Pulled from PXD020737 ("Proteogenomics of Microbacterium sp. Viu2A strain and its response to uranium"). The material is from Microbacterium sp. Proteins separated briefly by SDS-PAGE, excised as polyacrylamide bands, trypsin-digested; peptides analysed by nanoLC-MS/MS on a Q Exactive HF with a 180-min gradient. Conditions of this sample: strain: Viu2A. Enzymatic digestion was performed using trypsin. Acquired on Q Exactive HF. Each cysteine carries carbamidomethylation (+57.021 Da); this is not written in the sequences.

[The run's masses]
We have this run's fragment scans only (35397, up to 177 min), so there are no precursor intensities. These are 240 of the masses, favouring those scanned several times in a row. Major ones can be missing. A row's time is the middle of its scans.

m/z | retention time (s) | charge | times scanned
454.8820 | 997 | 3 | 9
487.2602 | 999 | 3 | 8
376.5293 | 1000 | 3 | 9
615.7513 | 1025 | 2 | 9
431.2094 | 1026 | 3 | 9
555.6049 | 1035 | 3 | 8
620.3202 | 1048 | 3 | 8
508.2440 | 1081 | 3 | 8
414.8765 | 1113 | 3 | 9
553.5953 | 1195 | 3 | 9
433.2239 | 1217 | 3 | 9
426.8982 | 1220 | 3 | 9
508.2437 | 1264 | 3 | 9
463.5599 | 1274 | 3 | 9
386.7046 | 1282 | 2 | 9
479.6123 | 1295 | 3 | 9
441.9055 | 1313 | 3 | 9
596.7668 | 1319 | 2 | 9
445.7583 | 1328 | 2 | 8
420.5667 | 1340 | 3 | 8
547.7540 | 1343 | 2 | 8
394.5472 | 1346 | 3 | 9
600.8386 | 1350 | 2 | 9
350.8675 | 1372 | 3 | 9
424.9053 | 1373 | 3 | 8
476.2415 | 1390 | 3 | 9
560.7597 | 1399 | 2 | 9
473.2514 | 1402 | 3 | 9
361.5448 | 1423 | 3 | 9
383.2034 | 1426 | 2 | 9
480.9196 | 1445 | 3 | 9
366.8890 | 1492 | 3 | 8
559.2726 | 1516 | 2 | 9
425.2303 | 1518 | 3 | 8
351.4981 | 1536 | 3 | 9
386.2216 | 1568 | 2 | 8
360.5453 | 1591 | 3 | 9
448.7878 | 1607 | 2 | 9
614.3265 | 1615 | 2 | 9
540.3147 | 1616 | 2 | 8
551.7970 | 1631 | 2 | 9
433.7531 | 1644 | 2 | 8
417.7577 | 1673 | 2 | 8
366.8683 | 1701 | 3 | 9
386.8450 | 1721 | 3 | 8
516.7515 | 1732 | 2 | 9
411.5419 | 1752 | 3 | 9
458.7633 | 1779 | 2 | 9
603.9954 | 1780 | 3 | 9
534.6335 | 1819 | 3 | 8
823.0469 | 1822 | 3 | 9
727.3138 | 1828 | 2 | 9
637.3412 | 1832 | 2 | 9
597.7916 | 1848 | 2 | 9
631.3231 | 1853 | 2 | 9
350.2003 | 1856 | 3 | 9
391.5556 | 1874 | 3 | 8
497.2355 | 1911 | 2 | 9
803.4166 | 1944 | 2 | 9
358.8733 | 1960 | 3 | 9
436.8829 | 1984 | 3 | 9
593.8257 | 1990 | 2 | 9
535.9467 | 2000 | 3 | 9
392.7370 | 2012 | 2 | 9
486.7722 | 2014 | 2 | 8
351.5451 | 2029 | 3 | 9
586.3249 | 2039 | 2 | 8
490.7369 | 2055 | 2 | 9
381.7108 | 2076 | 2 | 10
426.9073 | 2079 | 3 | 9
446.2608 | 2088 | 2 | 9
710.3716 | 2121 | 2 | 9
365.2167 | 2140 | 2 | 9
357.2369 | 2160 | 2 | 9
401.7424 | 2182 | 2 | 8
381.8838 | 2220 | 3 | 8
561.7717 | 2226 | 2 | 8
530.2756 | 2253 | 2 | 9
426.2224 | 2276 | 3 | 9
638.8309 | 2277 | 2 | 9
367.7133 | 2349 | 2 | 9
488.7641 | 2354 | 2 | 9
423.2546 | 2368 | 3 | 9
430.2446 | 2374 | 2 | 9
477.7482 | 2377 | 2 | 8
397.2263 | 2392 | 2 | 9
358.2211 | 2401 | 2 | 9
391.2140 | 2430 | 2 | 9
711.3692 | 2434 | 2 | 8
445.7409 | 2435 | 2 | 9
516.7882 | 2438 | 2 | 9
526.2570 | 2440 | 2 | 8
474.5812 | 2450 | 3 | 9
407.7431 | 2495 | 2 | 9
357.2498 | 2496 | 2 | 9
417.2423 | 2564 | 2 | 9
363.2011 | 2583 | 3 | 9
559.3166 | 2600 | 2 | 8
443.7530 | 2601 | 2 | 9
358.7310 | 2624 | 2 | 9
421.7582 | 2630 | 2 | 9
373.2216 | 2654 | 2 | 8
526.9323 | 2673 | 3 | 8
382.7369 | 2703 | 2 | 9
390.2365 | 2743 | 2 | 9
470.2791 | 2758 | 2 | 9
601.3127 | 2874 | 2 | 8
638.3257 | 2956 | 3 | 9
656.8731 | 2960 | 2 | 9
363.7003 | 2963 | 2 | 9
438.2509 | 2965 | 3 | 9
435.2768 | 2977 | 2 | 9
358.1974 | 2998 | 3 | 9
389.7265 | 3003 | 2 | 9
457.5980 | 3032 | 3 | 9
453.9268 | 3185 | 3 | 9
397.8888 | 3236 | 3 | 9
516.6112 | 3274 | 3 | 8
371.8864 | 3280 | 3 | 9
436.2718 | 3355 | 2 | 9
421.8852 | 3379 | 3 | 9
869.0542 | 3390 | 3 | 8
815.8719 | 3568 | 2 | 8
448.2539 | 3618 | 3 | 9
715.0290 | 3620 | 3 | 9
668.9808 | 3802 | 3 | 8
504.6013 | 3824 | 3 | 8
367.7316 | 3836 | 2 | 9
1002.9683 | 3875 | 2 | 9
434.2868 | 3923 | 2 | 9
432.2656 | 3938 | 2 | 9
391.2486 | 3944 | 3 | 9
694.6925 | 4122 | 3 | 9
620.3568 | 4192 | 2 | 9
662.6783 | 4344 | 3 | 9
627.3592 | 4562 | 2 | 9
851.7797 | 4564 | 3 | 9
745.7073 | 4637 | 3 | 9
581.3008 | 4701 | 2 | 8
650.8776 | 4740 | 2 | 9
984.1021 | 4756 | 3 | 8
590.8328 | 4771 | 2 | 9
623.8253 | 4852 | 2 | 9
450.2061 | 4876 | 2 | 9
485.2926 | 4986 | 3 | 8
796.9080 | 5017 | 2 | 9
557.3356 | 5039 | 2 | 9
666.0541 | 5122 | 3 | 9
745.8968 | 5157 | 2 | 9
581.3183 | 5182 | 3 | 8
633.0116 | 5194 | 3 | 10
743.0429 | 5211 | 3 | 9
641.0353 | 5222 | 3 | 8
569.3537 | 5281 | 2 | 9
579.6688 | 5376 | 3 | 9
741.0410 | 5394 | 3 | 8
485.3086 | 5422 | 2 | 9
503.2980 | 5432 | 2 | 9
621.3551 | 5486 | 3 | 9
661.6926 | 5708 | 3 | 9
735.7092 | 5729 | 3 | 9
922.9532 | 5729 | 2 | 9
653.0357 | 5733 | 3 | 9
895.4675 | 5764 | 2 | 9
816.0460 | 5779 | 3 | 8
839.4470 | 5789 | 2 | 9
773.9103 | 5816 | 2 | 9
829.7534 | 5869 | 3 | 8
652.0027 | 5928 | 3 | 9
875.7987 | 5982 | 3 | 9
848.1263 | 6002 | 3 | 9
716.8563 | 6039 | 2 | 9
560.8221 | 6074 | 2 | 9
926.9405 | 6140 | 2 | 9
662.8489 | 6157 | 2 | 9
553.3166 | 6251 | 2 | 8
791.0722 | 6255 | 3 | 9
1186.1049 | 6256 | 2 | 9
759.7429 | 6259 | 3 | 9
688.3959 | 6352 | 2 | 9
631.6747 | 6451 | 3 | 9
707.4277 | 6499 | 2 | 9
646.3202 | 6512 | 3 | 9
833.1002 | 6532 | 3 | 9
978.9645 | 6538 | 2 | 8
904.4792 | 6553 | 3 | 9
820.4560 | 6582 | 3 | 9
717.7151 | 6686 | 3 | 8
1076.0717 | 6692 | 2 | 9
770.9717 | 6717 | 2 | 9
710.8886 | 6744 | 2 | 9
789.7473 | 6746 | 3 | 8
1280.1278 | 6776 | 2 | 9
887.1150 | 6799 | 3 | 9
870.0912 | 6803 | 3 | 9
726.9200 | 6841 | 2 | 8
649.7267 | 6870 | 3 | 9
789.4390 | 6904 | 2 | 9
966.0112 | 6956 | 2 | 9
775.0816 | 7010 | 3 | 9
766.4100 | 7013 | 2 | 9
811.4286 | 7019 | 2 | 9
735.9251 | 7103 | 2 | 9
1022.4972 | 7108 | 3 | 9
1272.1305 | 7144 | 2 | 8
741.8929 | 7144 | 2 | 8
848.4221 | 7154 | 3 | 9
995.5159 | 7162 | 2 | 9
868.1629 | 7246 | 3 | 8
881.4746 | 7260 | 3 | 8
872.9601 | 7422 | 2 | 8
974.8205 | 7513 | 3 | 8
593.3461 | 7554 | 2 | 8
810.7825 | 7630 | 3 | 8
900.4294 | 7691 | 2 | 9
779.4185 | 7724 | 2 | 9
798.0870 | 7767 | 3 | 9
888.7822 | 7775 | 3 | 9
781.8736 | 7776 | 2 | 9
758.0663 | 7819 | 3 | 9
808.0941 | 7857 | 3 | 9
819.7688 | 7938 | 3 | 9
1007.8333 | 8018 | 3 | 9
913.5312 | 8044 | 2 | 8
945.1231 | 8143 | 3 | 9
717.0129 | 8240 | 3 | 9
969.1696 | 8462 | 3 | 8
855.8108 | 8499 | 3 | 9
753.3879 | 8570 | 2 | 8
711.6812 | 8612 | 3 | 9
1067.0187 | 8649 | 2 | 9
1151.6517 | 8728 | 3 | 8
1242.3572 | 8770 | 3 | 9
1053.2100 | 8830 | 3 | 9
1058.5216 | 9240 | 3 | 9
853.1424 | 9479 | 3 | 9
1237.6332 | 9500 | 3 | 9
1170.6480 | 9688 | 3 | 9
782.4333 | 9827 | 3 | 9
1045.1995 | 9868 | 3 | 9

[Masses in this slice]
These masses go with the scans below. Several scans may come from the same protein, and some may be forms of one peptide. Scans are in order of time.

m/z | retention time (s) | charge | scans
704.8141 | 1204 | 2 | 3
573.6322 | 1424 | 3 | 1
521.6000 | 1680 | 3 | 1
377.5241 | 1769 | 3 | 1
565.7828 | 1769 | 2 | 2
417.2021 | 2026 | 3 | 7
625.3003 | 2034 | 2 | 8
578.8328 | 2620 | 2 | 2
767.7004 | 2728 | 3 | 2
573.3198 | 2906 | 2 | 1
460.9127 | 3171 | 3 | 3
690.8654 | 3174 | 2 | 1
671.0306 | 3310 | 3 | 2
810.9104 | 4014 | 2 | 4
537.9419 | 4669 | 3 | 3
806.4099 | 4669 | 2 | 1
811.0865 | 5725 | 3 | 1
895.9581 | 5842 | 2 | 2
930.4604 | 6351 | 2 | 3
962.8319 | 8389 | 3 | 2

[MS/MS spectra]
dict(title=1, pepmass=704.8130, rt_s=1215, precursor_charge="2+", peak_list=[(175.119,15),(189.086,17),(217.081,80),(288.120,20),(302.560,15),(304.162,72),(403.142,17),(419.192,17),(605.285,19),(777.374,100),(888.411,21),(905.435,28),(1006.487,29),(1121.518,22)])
Fragment assignments: 175.119 -> y1 | 304.162 -> y2 | 419.192 -> y3 | 605.285 -> y5 | 777.374 -> y7 | 905.435 -> y8 | 1006.487 -> y9 | 1121.518 -> y10 | 217.081 -> b2 | 288.120 -> b3 | 403.142 -> b4 | 888.411 -> y8-NH3 | 189.086 -> a2
Suggested sequence: TDADTQATSVDER
Conf.: 99%
From: Phosphoribosyl-AMP cyclohydrolase (hisI, A0A4Y4B5G8, Microbacterium maritypicum)

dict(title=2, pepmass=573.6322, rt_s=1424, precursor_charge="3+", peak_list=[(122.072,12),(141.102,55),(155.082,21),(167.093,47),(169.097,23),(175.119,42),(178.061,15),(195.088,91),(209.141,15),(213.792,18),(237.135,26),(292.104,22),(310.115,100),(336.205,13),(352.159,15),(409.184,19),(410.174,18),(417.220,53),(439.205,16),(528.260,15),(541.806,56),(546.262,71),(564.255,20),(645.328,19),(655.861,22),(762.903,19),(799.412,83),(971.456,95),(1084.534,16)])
Fragment assignments: 175.119 -> y1 | 655.861 -> y11^2+ | 762.903 -> y13^2+ | 195.088 -> b2 | 310.115 -> b3 | 409.184 -> b4 | 292.104 -> b3-H2O | 167.093 -> a2 | 336.205 -> int VHV | 352.159 -> int HDV
Suggested sequence: GHDVHVVAPNQAYRR
Conf.: 90%
From: D-inositol 3-phosphate glycosyltransferase (F6W70_00955, A0AAD3X2S0, Microbacterium maritypicum)
Likely also present: APGSANHIGDGPVEGGQR (3+, m/z 573.61): 169.097 -> b2 | 417.220 -> y4 | 546.262 -> y5 | 645.328 -> y6 | 971.456 -> y10 | 1084.534 -> y11

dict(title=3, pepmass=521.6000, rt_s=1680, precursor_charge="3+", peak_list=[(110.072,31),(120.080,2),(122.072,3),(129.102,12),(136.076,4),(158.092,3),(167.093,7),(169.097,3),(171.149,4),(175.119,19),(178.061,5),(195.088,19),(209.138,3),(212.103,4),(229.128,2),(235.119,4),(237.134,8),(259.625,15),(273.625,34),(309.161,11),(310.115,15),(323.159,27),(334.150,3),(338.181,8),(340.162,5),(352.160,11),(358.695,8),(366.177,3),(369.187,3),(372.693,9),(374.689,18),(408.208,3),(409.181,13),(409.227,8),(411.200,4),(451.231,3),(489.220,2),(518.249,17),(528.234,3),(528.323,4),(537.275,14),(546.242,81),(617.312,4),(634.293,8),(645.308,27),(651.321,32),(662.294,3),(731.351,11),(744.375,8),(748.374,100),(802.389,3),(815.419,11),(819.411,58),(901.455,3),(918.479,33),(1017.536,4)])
Against scan 2, the neutral mass is about 156.10 Da lighter. Shared peaks include that scan's b2, b3, b4 and y1.
Fragment assignments: 175.119 -> y1 | 338.181 -> y2 | 409.227 -> y3 | 537.275 -> y4 | 651.321 -> y5 | 748.374 -> y6 | 374.689 -> y6^2+ | 819.411 -> y7 | 918.479 -> y8 | 1017.536 -> y9 | 195.088 -> b2 | 310.115 -> b3 | 409.181 -> b4 | 546.242 -> b5 | 273.625 -> b5^2+ | 645.308 -> b6 | 323.159 -> b6^2+ | 744.375 -> b7 | 372.693 -> b7^2+ | 815.419 -> b8 | 408.208 -> b8^2+ | 158.092 -> y1-NH3 | 634.293 -> y5-NH3 | 731.351 -> y6-NH3 | 366.177 -> y6-NH3^2+ | 802.389 -> y7-NH3 | 901.455 -> y8-NH3 | 451.231 -> y8-NH3^2+ | 528.234 -> b5-H2O | 167.093 -> a2 | 518.249 -> a5 | 617.312 -> a6 | 169.097 -> int AP | 209.138 -> int VH-CO | 212.103 -> int PN | 237.134 -> int VH | 340.162 -> int PNQ | 352.160 -> int HDV | 411.200 -> int APNQ | 489.220 -> int HDVH | 110.072 -> Imm-H | 136.076 -> Imm-Y
Suggested sequence: GHDVHVVAPNQAYR
Conf.: 99%
From: D-inositol 3-phosphate glycosyltransferase (F6W70_00955, A0AAD3X2S0, Microbacterium maritypicum)

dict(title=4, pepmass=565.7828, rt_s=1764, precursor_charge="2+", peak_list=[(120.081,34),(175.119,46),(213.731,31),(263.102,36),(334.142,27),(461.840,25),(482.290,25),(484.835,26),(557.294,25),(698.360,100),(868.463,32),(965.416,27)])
Fragment assignments: 175.119 -> y1 | 482.290 -> y4 | 698.360 -> y6 | 868.463 -> y8 | 263.102 -> b2 | 334.142 -> b3 | 120.081 -> Imm-F
Suggested sequence: FDAVTDHAVR
Conf.: 99%
From: Histidinol dehydrogenase (hisD, A0AAD3X611, Microbacterium maritypicum)

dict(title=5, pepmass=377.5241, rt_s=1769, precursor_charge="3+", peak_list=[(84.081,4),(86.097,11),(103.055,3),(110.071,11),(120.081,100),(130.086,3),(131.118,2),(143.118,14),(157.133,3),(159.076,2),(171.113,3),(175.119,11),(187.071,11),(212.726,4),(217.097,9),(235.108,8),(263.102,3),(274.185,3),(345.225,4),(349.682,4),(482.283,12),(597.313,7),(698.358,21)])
Same neutral mass as scan 4, at another charge and at about the same time. Shared peaks include that scan's b2, y1, y4 and y6.
Fragment assignments: 175.119 -> y1 | 274.185 -> y2 | 345.225 -> y3 | 482.283 -> y4 | 597.313 -> y5 | 698.358 -> y6 | 349.682 -> y6^2+ | 263.102 -> b2 | 235.108 -> a2 | 143.118 -> int AV-CO | 159.076 -> int DA-CO | 171.113 -> int AV | 187.071 -> int DA | 110.071 -> Imm-H | 120.081 -> Imm-F
Suggested sequence: FDAVTDHAVR
Conf.: 99%
From: Histidinol dehydrogenase (hisD, A0AAD3X611, Microbacterium maritypicum)

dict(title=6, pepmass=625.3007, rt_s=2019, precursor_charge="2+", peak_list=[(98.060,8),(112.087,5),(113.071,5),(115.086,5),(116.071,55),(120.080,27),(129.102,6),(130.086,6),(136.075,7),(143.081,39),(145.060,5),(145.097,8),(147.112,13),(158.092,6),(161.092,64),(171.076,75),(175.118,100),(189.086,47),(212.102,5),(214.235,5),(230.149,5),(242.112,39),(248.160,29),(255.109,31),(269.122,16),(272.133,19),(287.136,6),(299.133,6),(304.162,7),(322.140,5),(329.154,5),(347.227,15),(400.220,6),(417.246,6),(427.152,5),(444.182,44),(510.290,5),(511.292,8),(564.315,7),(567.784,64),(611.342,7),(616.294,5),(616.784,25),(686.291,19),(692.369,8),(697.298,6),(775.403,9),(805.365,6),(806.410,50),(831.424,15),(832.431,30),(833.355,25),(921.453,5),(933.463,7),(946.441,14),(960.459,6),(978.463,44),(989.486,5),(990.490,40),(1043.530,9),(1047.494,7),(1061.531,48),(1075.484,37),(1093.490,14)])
Fragment assignments: 175.118 -> y1 | 304.162 -> y2 | 417.246 -> y3 | 564.315 -> y4 | 692.369 -> y5 | 806.410 -> y6 | 921.453 -> y7 | 978.463 -> y8 | 567.784 -> y9^2+ | 272.133 -> b2 | 329.154 -> b3 | 444.182 -> b4 | 686.291 -> b6 | 833.355 -> b7 | 946.441 -> b8 | 1075.484 -> b9 | 158.092 -> y1-NH3 | 287.136 -> y2-NH3 | 400.220 -> y3-NH3 | 960.459 -> y8-H2O | 255.109 -> b2-NH3 | 427.152 -> b4-NH3 | 616.294 -> p-H2O^2+ | 616.784 -> p-NH3^2+ | 112.087 -> Imm-R-NH3 | 120.080 -> Imm-F
Suggested sequence: DRGDNQFLER
Conf.: 99%
From: Small ribosomal subunit protein uS5 (rpsE, A0A4Y4B1K9, Microbacterium maritypicum)

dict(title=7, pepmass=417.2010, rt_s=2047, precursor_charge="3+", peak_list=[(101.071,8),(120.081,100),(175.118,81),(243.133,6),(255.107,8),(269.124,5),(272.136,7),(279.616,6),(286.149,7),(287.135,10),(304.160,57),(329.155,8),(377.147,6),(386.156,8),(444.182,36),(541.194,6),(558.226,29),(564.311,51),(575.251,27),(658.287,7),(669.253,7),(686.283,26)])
The same neutral mass as scan 6, at another charge and at about the same time. The peaks in common include that scan's b2, b3, b4, b6, y1, y2 and y4.
Fragment assignments: 175.118 -> y1 | 304.160 -> y2 | 564.311 -> y4 | 272.136 -> b2 | 329.155 -> b3 | 444.182 -> b4 | 558.226 -> b5 | 279.616 -> b5^2+ | 686.283 -> b6 | 286.149 -> y2-H2O | 287.135 -> y2-NH3 | 255.107 -> b2-NH3 | 541.194 -> b5-NH3 | 669.253 -> b6-NH3 | 658.287 -> a6 | 243.133 -> int LE | 101.071 -> Imm-Q | 120.081 -> Imm-F
Suggested sequence: DRGDNQFLER
Conf.: 99%
From: Small ribosomal subunit protein uS5 (rpsE, A0A4Y4B1K9, Microbacterium maritypicum)

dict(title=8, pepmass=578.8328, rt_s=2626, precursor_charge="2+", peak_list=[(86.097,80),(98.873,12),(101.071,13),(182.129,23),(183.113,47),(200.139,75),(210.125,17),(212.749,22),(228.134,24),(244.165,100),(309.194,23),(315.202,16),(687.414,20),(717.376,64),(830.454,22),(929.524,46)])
Fragment assignments: 244.165 -> y2 | 315.202 -> y3 | 717.376 -> y7 | 830.454 -> y8 | 929.524 -> y9 | 228.134 -> b2 | 210.125 -> b2-H2O | 309.194 -> b3-H2O | 101.071 -> a1 | 200.139 -> a2 | 86.097 -> Imm-L/I
Suggested sequence: QVVITSDVAPK
Conf.: 99%
From: Chromosomal replication initiator protein DnaA (dnaA, A0ACD4B6B5, Microbacterium maritypicum)

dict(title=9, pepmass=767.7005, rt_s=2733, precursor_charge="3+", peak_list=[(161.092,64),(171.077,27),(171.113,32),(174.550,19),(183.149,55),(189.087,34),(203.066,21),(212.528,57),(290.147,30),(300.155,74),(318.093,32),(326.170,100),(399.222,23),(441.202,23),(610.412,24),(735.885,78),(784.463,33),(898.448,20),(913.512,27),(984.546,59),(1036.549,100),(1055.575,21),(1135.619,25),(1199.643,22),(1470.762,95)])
Fragment assignments: 610.412 -> y5 | 784.463 -> y7 | 913.512 -> y8 | 984.546 -> y9 | 1055.575 -> y10 | 1199.643 -> y12 | 1470.762 -> y15 | 735.885 -> y15^2+ | 898.448 -> y18^2+ | 189.087 -> b2 | 171.077 -> b2-H2O | 161.092 -> a2 | 203.066 -> int SD | 318.093 -> int SDD | 326.170 -> int DPI
Suggested sequence: TSSDDPIDPSSGSAAESSPRPLK
Conf.: 90%
From: D-inositol 3-phosphate glycosyltransferase (F6W70_00955, A0AAD3X2S0, Microbacterium maritypicum)

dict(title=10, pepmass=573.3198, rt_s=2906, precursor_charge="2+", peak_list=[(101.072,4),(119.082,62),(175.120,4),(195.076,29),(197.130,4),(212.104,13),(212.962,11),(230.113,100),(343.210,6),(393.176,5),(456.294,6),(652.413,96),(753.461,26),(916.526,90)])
Fragment assignments: 175.120 -> y1 | 343.210 -> y3 | 456.294 -> y4 | 652.413 -> y6 | 753.461 -> y7 | 916.526 -> y8 | 230.113 -> b2 | 393.176 -> b3 | 212.104 -> b2-H2O | 197.130 -> int PV | 101.072 -> Imm-Q
Suggested sequence: TQYTPVIAPR
Conf.: 99%
From: D-inositol 3-phosphate glycosyltransferase (F6W70_00955, A0AAD3X2S0, Microbacterium maritypicum)

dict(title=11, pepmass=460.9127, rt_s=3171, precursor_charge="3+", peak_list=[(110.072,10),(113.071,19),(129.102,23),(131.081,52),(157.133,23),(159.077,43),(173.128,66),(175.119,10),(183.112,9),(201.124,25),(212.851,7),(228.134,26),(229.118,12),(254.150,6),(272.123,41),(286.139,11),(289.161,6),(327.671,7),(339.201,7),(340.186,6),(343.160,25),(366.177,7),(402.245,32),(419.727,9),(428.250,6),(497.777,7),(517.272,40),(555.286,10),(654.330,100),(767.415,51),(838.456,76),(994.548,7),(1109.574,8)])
Fragment assignments: 175.119 -> y1 | 289.161 -> y2 | 402.245 -> y3 | 517.272 -> y4 | 654.330 -> y5 | 327.671 -> y5^2+ | 767.415 -> y6 | 838.456 -> y7 | 419.727 -> y7^2+ | 994.548 -> y9 | 497.777 -> y9^2+ | 1109.574 -> y10 | 555.286 -> y10^2+ | 159.077 -> b2 | 254.150 -> b3-H2O | 131.081 -> a2 | 173.128 -> int SL-CO | 183.112 -> int SL-H2O | 201.124 -> int SL | 228.134 -> int IN | 229.118 -> int LD | 272.123 -> int DGV | 286.139 -> int LDG | 343.160 -> int DIN | 366.177 -> int IHD | 110.072 -> Imm-H
Suggested sequence: ASLDGVAIHDINR
Conf.: 99%
From: D-inositol 3-phosphate glycosyltransferase (F6W70_00955, A0AAD3X2S0, Microbacterium maritypicum)

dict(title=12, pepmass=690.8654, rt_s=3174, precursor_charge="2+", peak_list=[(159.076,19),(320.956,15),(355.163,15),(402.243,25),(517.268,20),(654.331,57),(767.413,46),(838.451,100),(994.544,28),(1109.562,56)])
The same neutral mass as scan 11, at another charge and at about the same time. Recurring here: that scan's b2, y3, y4, y5, y6, y7, y9 and y10.
Fragment assignments: 402.243 -> y3 | 517.268 -> y4 | 654.331 -> y5 | 767.413 -> y6 | 838.451 -> y7 | 994.544 -> y9 | 1109.562 -> y10 | 159.076 -> b2
Suggested sequence: ASLDGVAIHDINR
Conf.: 99%
From: D-inositol 3-phosphate glycosyltransferase (F6W70_00955, A0AAD3X2S0, Microbacterium maritypicum)

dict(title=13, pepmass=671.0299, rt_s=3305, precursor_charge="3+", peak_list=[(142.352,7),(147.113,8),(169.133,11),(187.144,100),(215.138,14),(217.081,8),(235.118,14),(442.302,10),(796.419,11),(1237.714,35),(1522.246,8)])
Fragment assignments: 147.113 -> y1 | 442.302 -> y4 | 1237.714 -> y12 | 215.138 -> b2 | 187.144 -> a2 | 217.081 -> int TD
Suggested sequence: TITDASGQPVLDDAGKPVVK
Conf.: 60%
From: Site-2 protease family protein (NMQ05_10645, A0ACD4B264, Microbacterium maritypicum), if the peptide is right

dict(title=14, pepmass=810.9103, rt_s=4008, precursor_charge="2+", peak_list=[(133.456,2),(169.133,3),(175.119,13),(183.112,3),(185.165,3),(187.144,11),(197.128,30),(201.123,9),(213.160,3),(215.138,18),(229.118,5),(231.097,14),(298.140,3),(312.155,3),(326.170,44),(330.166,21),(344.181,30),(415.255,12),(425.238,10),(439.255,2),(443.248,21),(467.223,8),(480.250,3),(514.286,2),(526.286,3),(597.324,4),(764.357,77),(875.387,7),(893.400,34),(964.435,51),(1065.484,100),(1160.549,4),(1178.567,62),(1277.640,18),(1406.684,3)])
Fragment assignments: no ion series assigned
Suggested sequence: none found

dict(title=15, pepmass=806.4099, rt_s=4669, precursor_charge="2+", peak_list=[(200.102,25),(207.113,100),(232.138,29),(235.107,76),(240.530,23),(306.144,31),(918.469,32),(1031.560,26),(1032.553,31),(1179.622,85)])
Fragment assignments: 918.469 -> y8 | 1031.560 -> y9 | 235.107 -> b2 | 306.144 -> b3 | 207.113 -> a2 | 200.102 -> int AQ
Suggested sequence: SFAQFLSDNKDALR
Conf.: 90%
From: Dipeptidase (NMQ05_07270, A0ACD4B9U6, Microbacterium maritypicum)

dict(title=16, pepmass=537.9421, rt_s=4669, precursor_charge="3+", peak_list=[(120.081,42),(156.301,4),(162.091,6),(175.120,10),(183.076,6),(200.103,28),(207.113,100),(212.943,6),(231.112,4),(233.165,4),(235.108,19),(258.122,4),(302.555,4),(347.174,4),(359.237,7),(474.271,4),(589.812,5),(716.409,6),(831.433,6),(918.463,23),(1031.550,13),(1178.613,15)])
The same neutral mass as scan 15, in a different charge state and at about the same time. Shared peaks include that scan's b2, y8 and y9.
Fragment assignments: 175.120 -> y1 | 359.237 -> y3 | 474.271 -> y4 | 716.409 -> y6 | 831.433 -> y7 | 918.463 -> y8 | 1031.550 -> y9 | 1178.613 -> y10 | 589.812 -> y10^2+ | 235.108 -> b2 | 207.113 -> a2 | 200.103 -> int AQ | 347.174 -> int FAQ | 120.081 -> Imm-F
Suggested sequence: SFAQFLSDNKDALR
Conf.: 99%
From: Dipeptidase (NMQ05_07270, A0ACD4B9U6, Microbacterium maritypicum)

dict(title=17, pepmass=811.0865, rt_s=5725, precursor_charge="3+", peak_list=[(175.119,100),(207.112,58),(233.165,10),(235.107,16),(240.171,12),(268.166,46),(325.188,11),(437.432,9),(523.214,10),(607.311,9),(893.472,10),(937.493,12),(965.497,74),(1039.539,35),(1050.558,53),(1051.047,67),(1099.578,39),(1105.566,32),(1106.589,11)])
Fragment assignments: 175.119 -> y1 | 1105.566 -> y9 | 893.472 -> y14^2+ | 965.497 -> y16^2+ | 1050.558 -> y18^2+ | 235.107 -> b2 | 523.214 -> y4-NH3 | 937.493 -> b17-H2O^2+ | 207.112 -> a2 | 268.166 -> int PGL | 325.188 -> int PGLG
Suggested sequence: YAPGLGSYTFLRPQQVISYDR
Conf.: 90%
From: Histidinol dehydrogenase (hisD, A0AAD3X611, Microbacterium maritypicum)

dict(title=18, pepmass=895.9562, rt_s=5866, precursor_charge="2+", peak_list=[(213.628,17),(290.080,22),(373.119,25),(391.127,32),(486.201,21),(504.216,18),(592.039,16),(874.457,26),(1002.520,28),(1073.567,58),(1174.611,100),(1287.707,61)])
Fragment assignments: 874.457 -> y8 | 1002.520 -> y9 | 1073.567 -> y10 | 1174.611 -> y11 | 1287.707 -> y12 | 290.080 -> b2 | 391.127 -> b3 | 504.216 -> b4 | 373.119 -> b3-H2O | 486.201 -> b4-H2O
Suggested sequence: CETLLTAQEASEILGR
Conf.: 90%
From: Uncharacterized protein (F6W70_15820, A0AAD3X105, Microbacterium maritypicum)

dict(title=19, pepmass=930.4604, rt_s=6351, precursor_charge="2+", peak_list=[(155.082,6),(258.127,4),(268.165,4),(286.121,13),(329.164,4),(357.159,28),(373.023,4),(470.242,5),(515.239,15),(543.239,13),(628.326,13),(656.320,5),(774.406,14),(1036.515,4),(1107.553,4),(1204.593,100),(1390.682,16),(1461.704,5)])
Fragment assignments: 774.406 -> y6 | 1036.515 -> y8 | 1107.553 -> y9 | 1204.593 -> y10 | 1390.682 -> y11 | 1461.704 -> y12 | 268.165 -> b3 | 470.242 -> b5 | 656.320 -> b6 | 628.326 -> a6 | 155.082 -> int PG | 286.121 -> int PGM | 357.159 -> int PGMA | 543.239 -> int PGMAW
Suggested sequence: IPGMAWPAFDQTQLER
Conf.: 90%
From: Dipeptidase (NMQ05_07270, A0ACD4B9U6, Microbacterium maritypicum)

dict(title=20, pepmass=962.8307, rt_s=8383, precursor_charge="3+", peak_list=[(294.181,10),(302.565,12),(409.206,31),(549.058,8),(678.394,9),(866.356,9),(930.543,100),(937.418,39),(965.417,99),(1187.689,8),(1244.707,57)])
Fragment assignments: 930.543 -> y8 | 1187.689 -> y11 | 1244.707 -> y12 | 866.356 -> b8 | 965.417 -> b9 | 294.181 -> int VPP
Suggested sequence: DAMRDGYGVPPVDLGVGGSIPFIADLVR
Conf.: 60%
From: Dipeptidase (NMQ05_07270, A0ACD4B9U6, Microbacterium maritypicum), if the peptide is right

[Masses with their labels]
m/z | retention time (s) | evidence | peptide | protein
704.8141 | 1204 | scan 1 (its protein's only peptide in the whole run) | TDADTQATSVDER | hisI (rests on one peptide)
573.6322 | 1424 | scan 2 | GHDVHVVAPNQAYRR | D-inositol 3-phosphate glycosyltransferase (A0AAD3X2S0)
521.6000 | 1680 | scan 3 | GHDVHVVAPNQAYR | D-inositol 3-phosphate glycosyltransferase (A0AAD3X2S0)
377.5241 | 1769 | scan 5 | FDAVTDHAVR | hisD
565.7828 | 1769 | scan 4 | FDAVTDHAVR | hisD
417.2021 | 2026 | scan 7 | DRGDNQFLER | rpsE
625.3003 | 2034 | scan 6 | DRGDNQFLER | rpsE
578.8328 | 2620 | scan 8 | QVVITSDVAPK | dnaA
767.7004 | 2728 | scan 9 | TSSDDPIDPSSGSAAESSPRPLK | D-inositol 3-phosphate glycosyltransferase (A0AAD3X2S0)
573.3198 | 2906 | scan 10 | TQYTPVIAPR | D-inositol 3-phosphate glycosyltransferase (A0AAD3X2S0)
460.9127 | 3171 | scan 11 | ASLDGVAIHDINR | D-inositol 3-phosphate glycosyltransferase (A0AAD3X2S0)
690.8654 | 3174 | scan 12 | ASLDGVAIHDINR | D-inositol 3-phosphate glycosyltransferase (A0AAD3X2S0)
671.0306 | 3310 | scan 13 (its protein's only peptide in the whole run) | TITDASGQPVLDDAGKPVVK (uncertain) | Site-2 protease family protein (A0ACD4B264), if the peptide is right (rests on one peptide)
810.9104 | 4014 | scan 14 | unassigned | -
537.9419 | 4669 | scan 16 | SFAQFLSDNKDALR | Dipeptidase (A0ACD4B9U6)
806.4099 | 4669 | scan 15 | SFAQFLSDNKDALR | Dipeptidase (A0ACD4B9U6)
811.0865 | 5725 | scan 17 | YAPGLGSYTFLRPQQVISYDR | hisD
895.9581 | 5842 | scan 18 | CETLLTAQEASEILGR | Uncharacterized protein (A0AAD3X105)
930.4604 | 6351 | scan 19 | IPGMAWPAFDQTQLER | Dipeptidase (A0ACD4B9U6)
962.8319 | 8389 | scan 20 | DAMRDGYGVPPVDLGVGGSIPFIADLVR (uncertain) | Dipeptidase (A0ACD4B9U6), if the peptide is right

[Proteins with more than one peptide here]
- Scans 2, 3, 9, 10, 11 and 12: 5 peptides of D-inositol 3-phosphate glycosyltransferase (F6W70_00955, A0AAD3X2S0, Microbacterium maritypicum). These scans cover residues 4-26, 56-70, 219-228 and 382-394 of its 410 residues.
- Scans 4, 5 and 17: 2 peptides of Histidinol dehydrogenase (hisD, A0AAD3X611, Microbacterium maritypicum). These scans cover residues 56-65 and 382-402 of its 434 residues.
- Scans 15, 16 and 19: 2 peptides of Dipeptidase (NMQ05_07270, A0ACD4B9U6, Microbacterium maritypicum). These scans cover residues 35-50 and 178-191 of its 467 residues. Scan 20 may belong here too.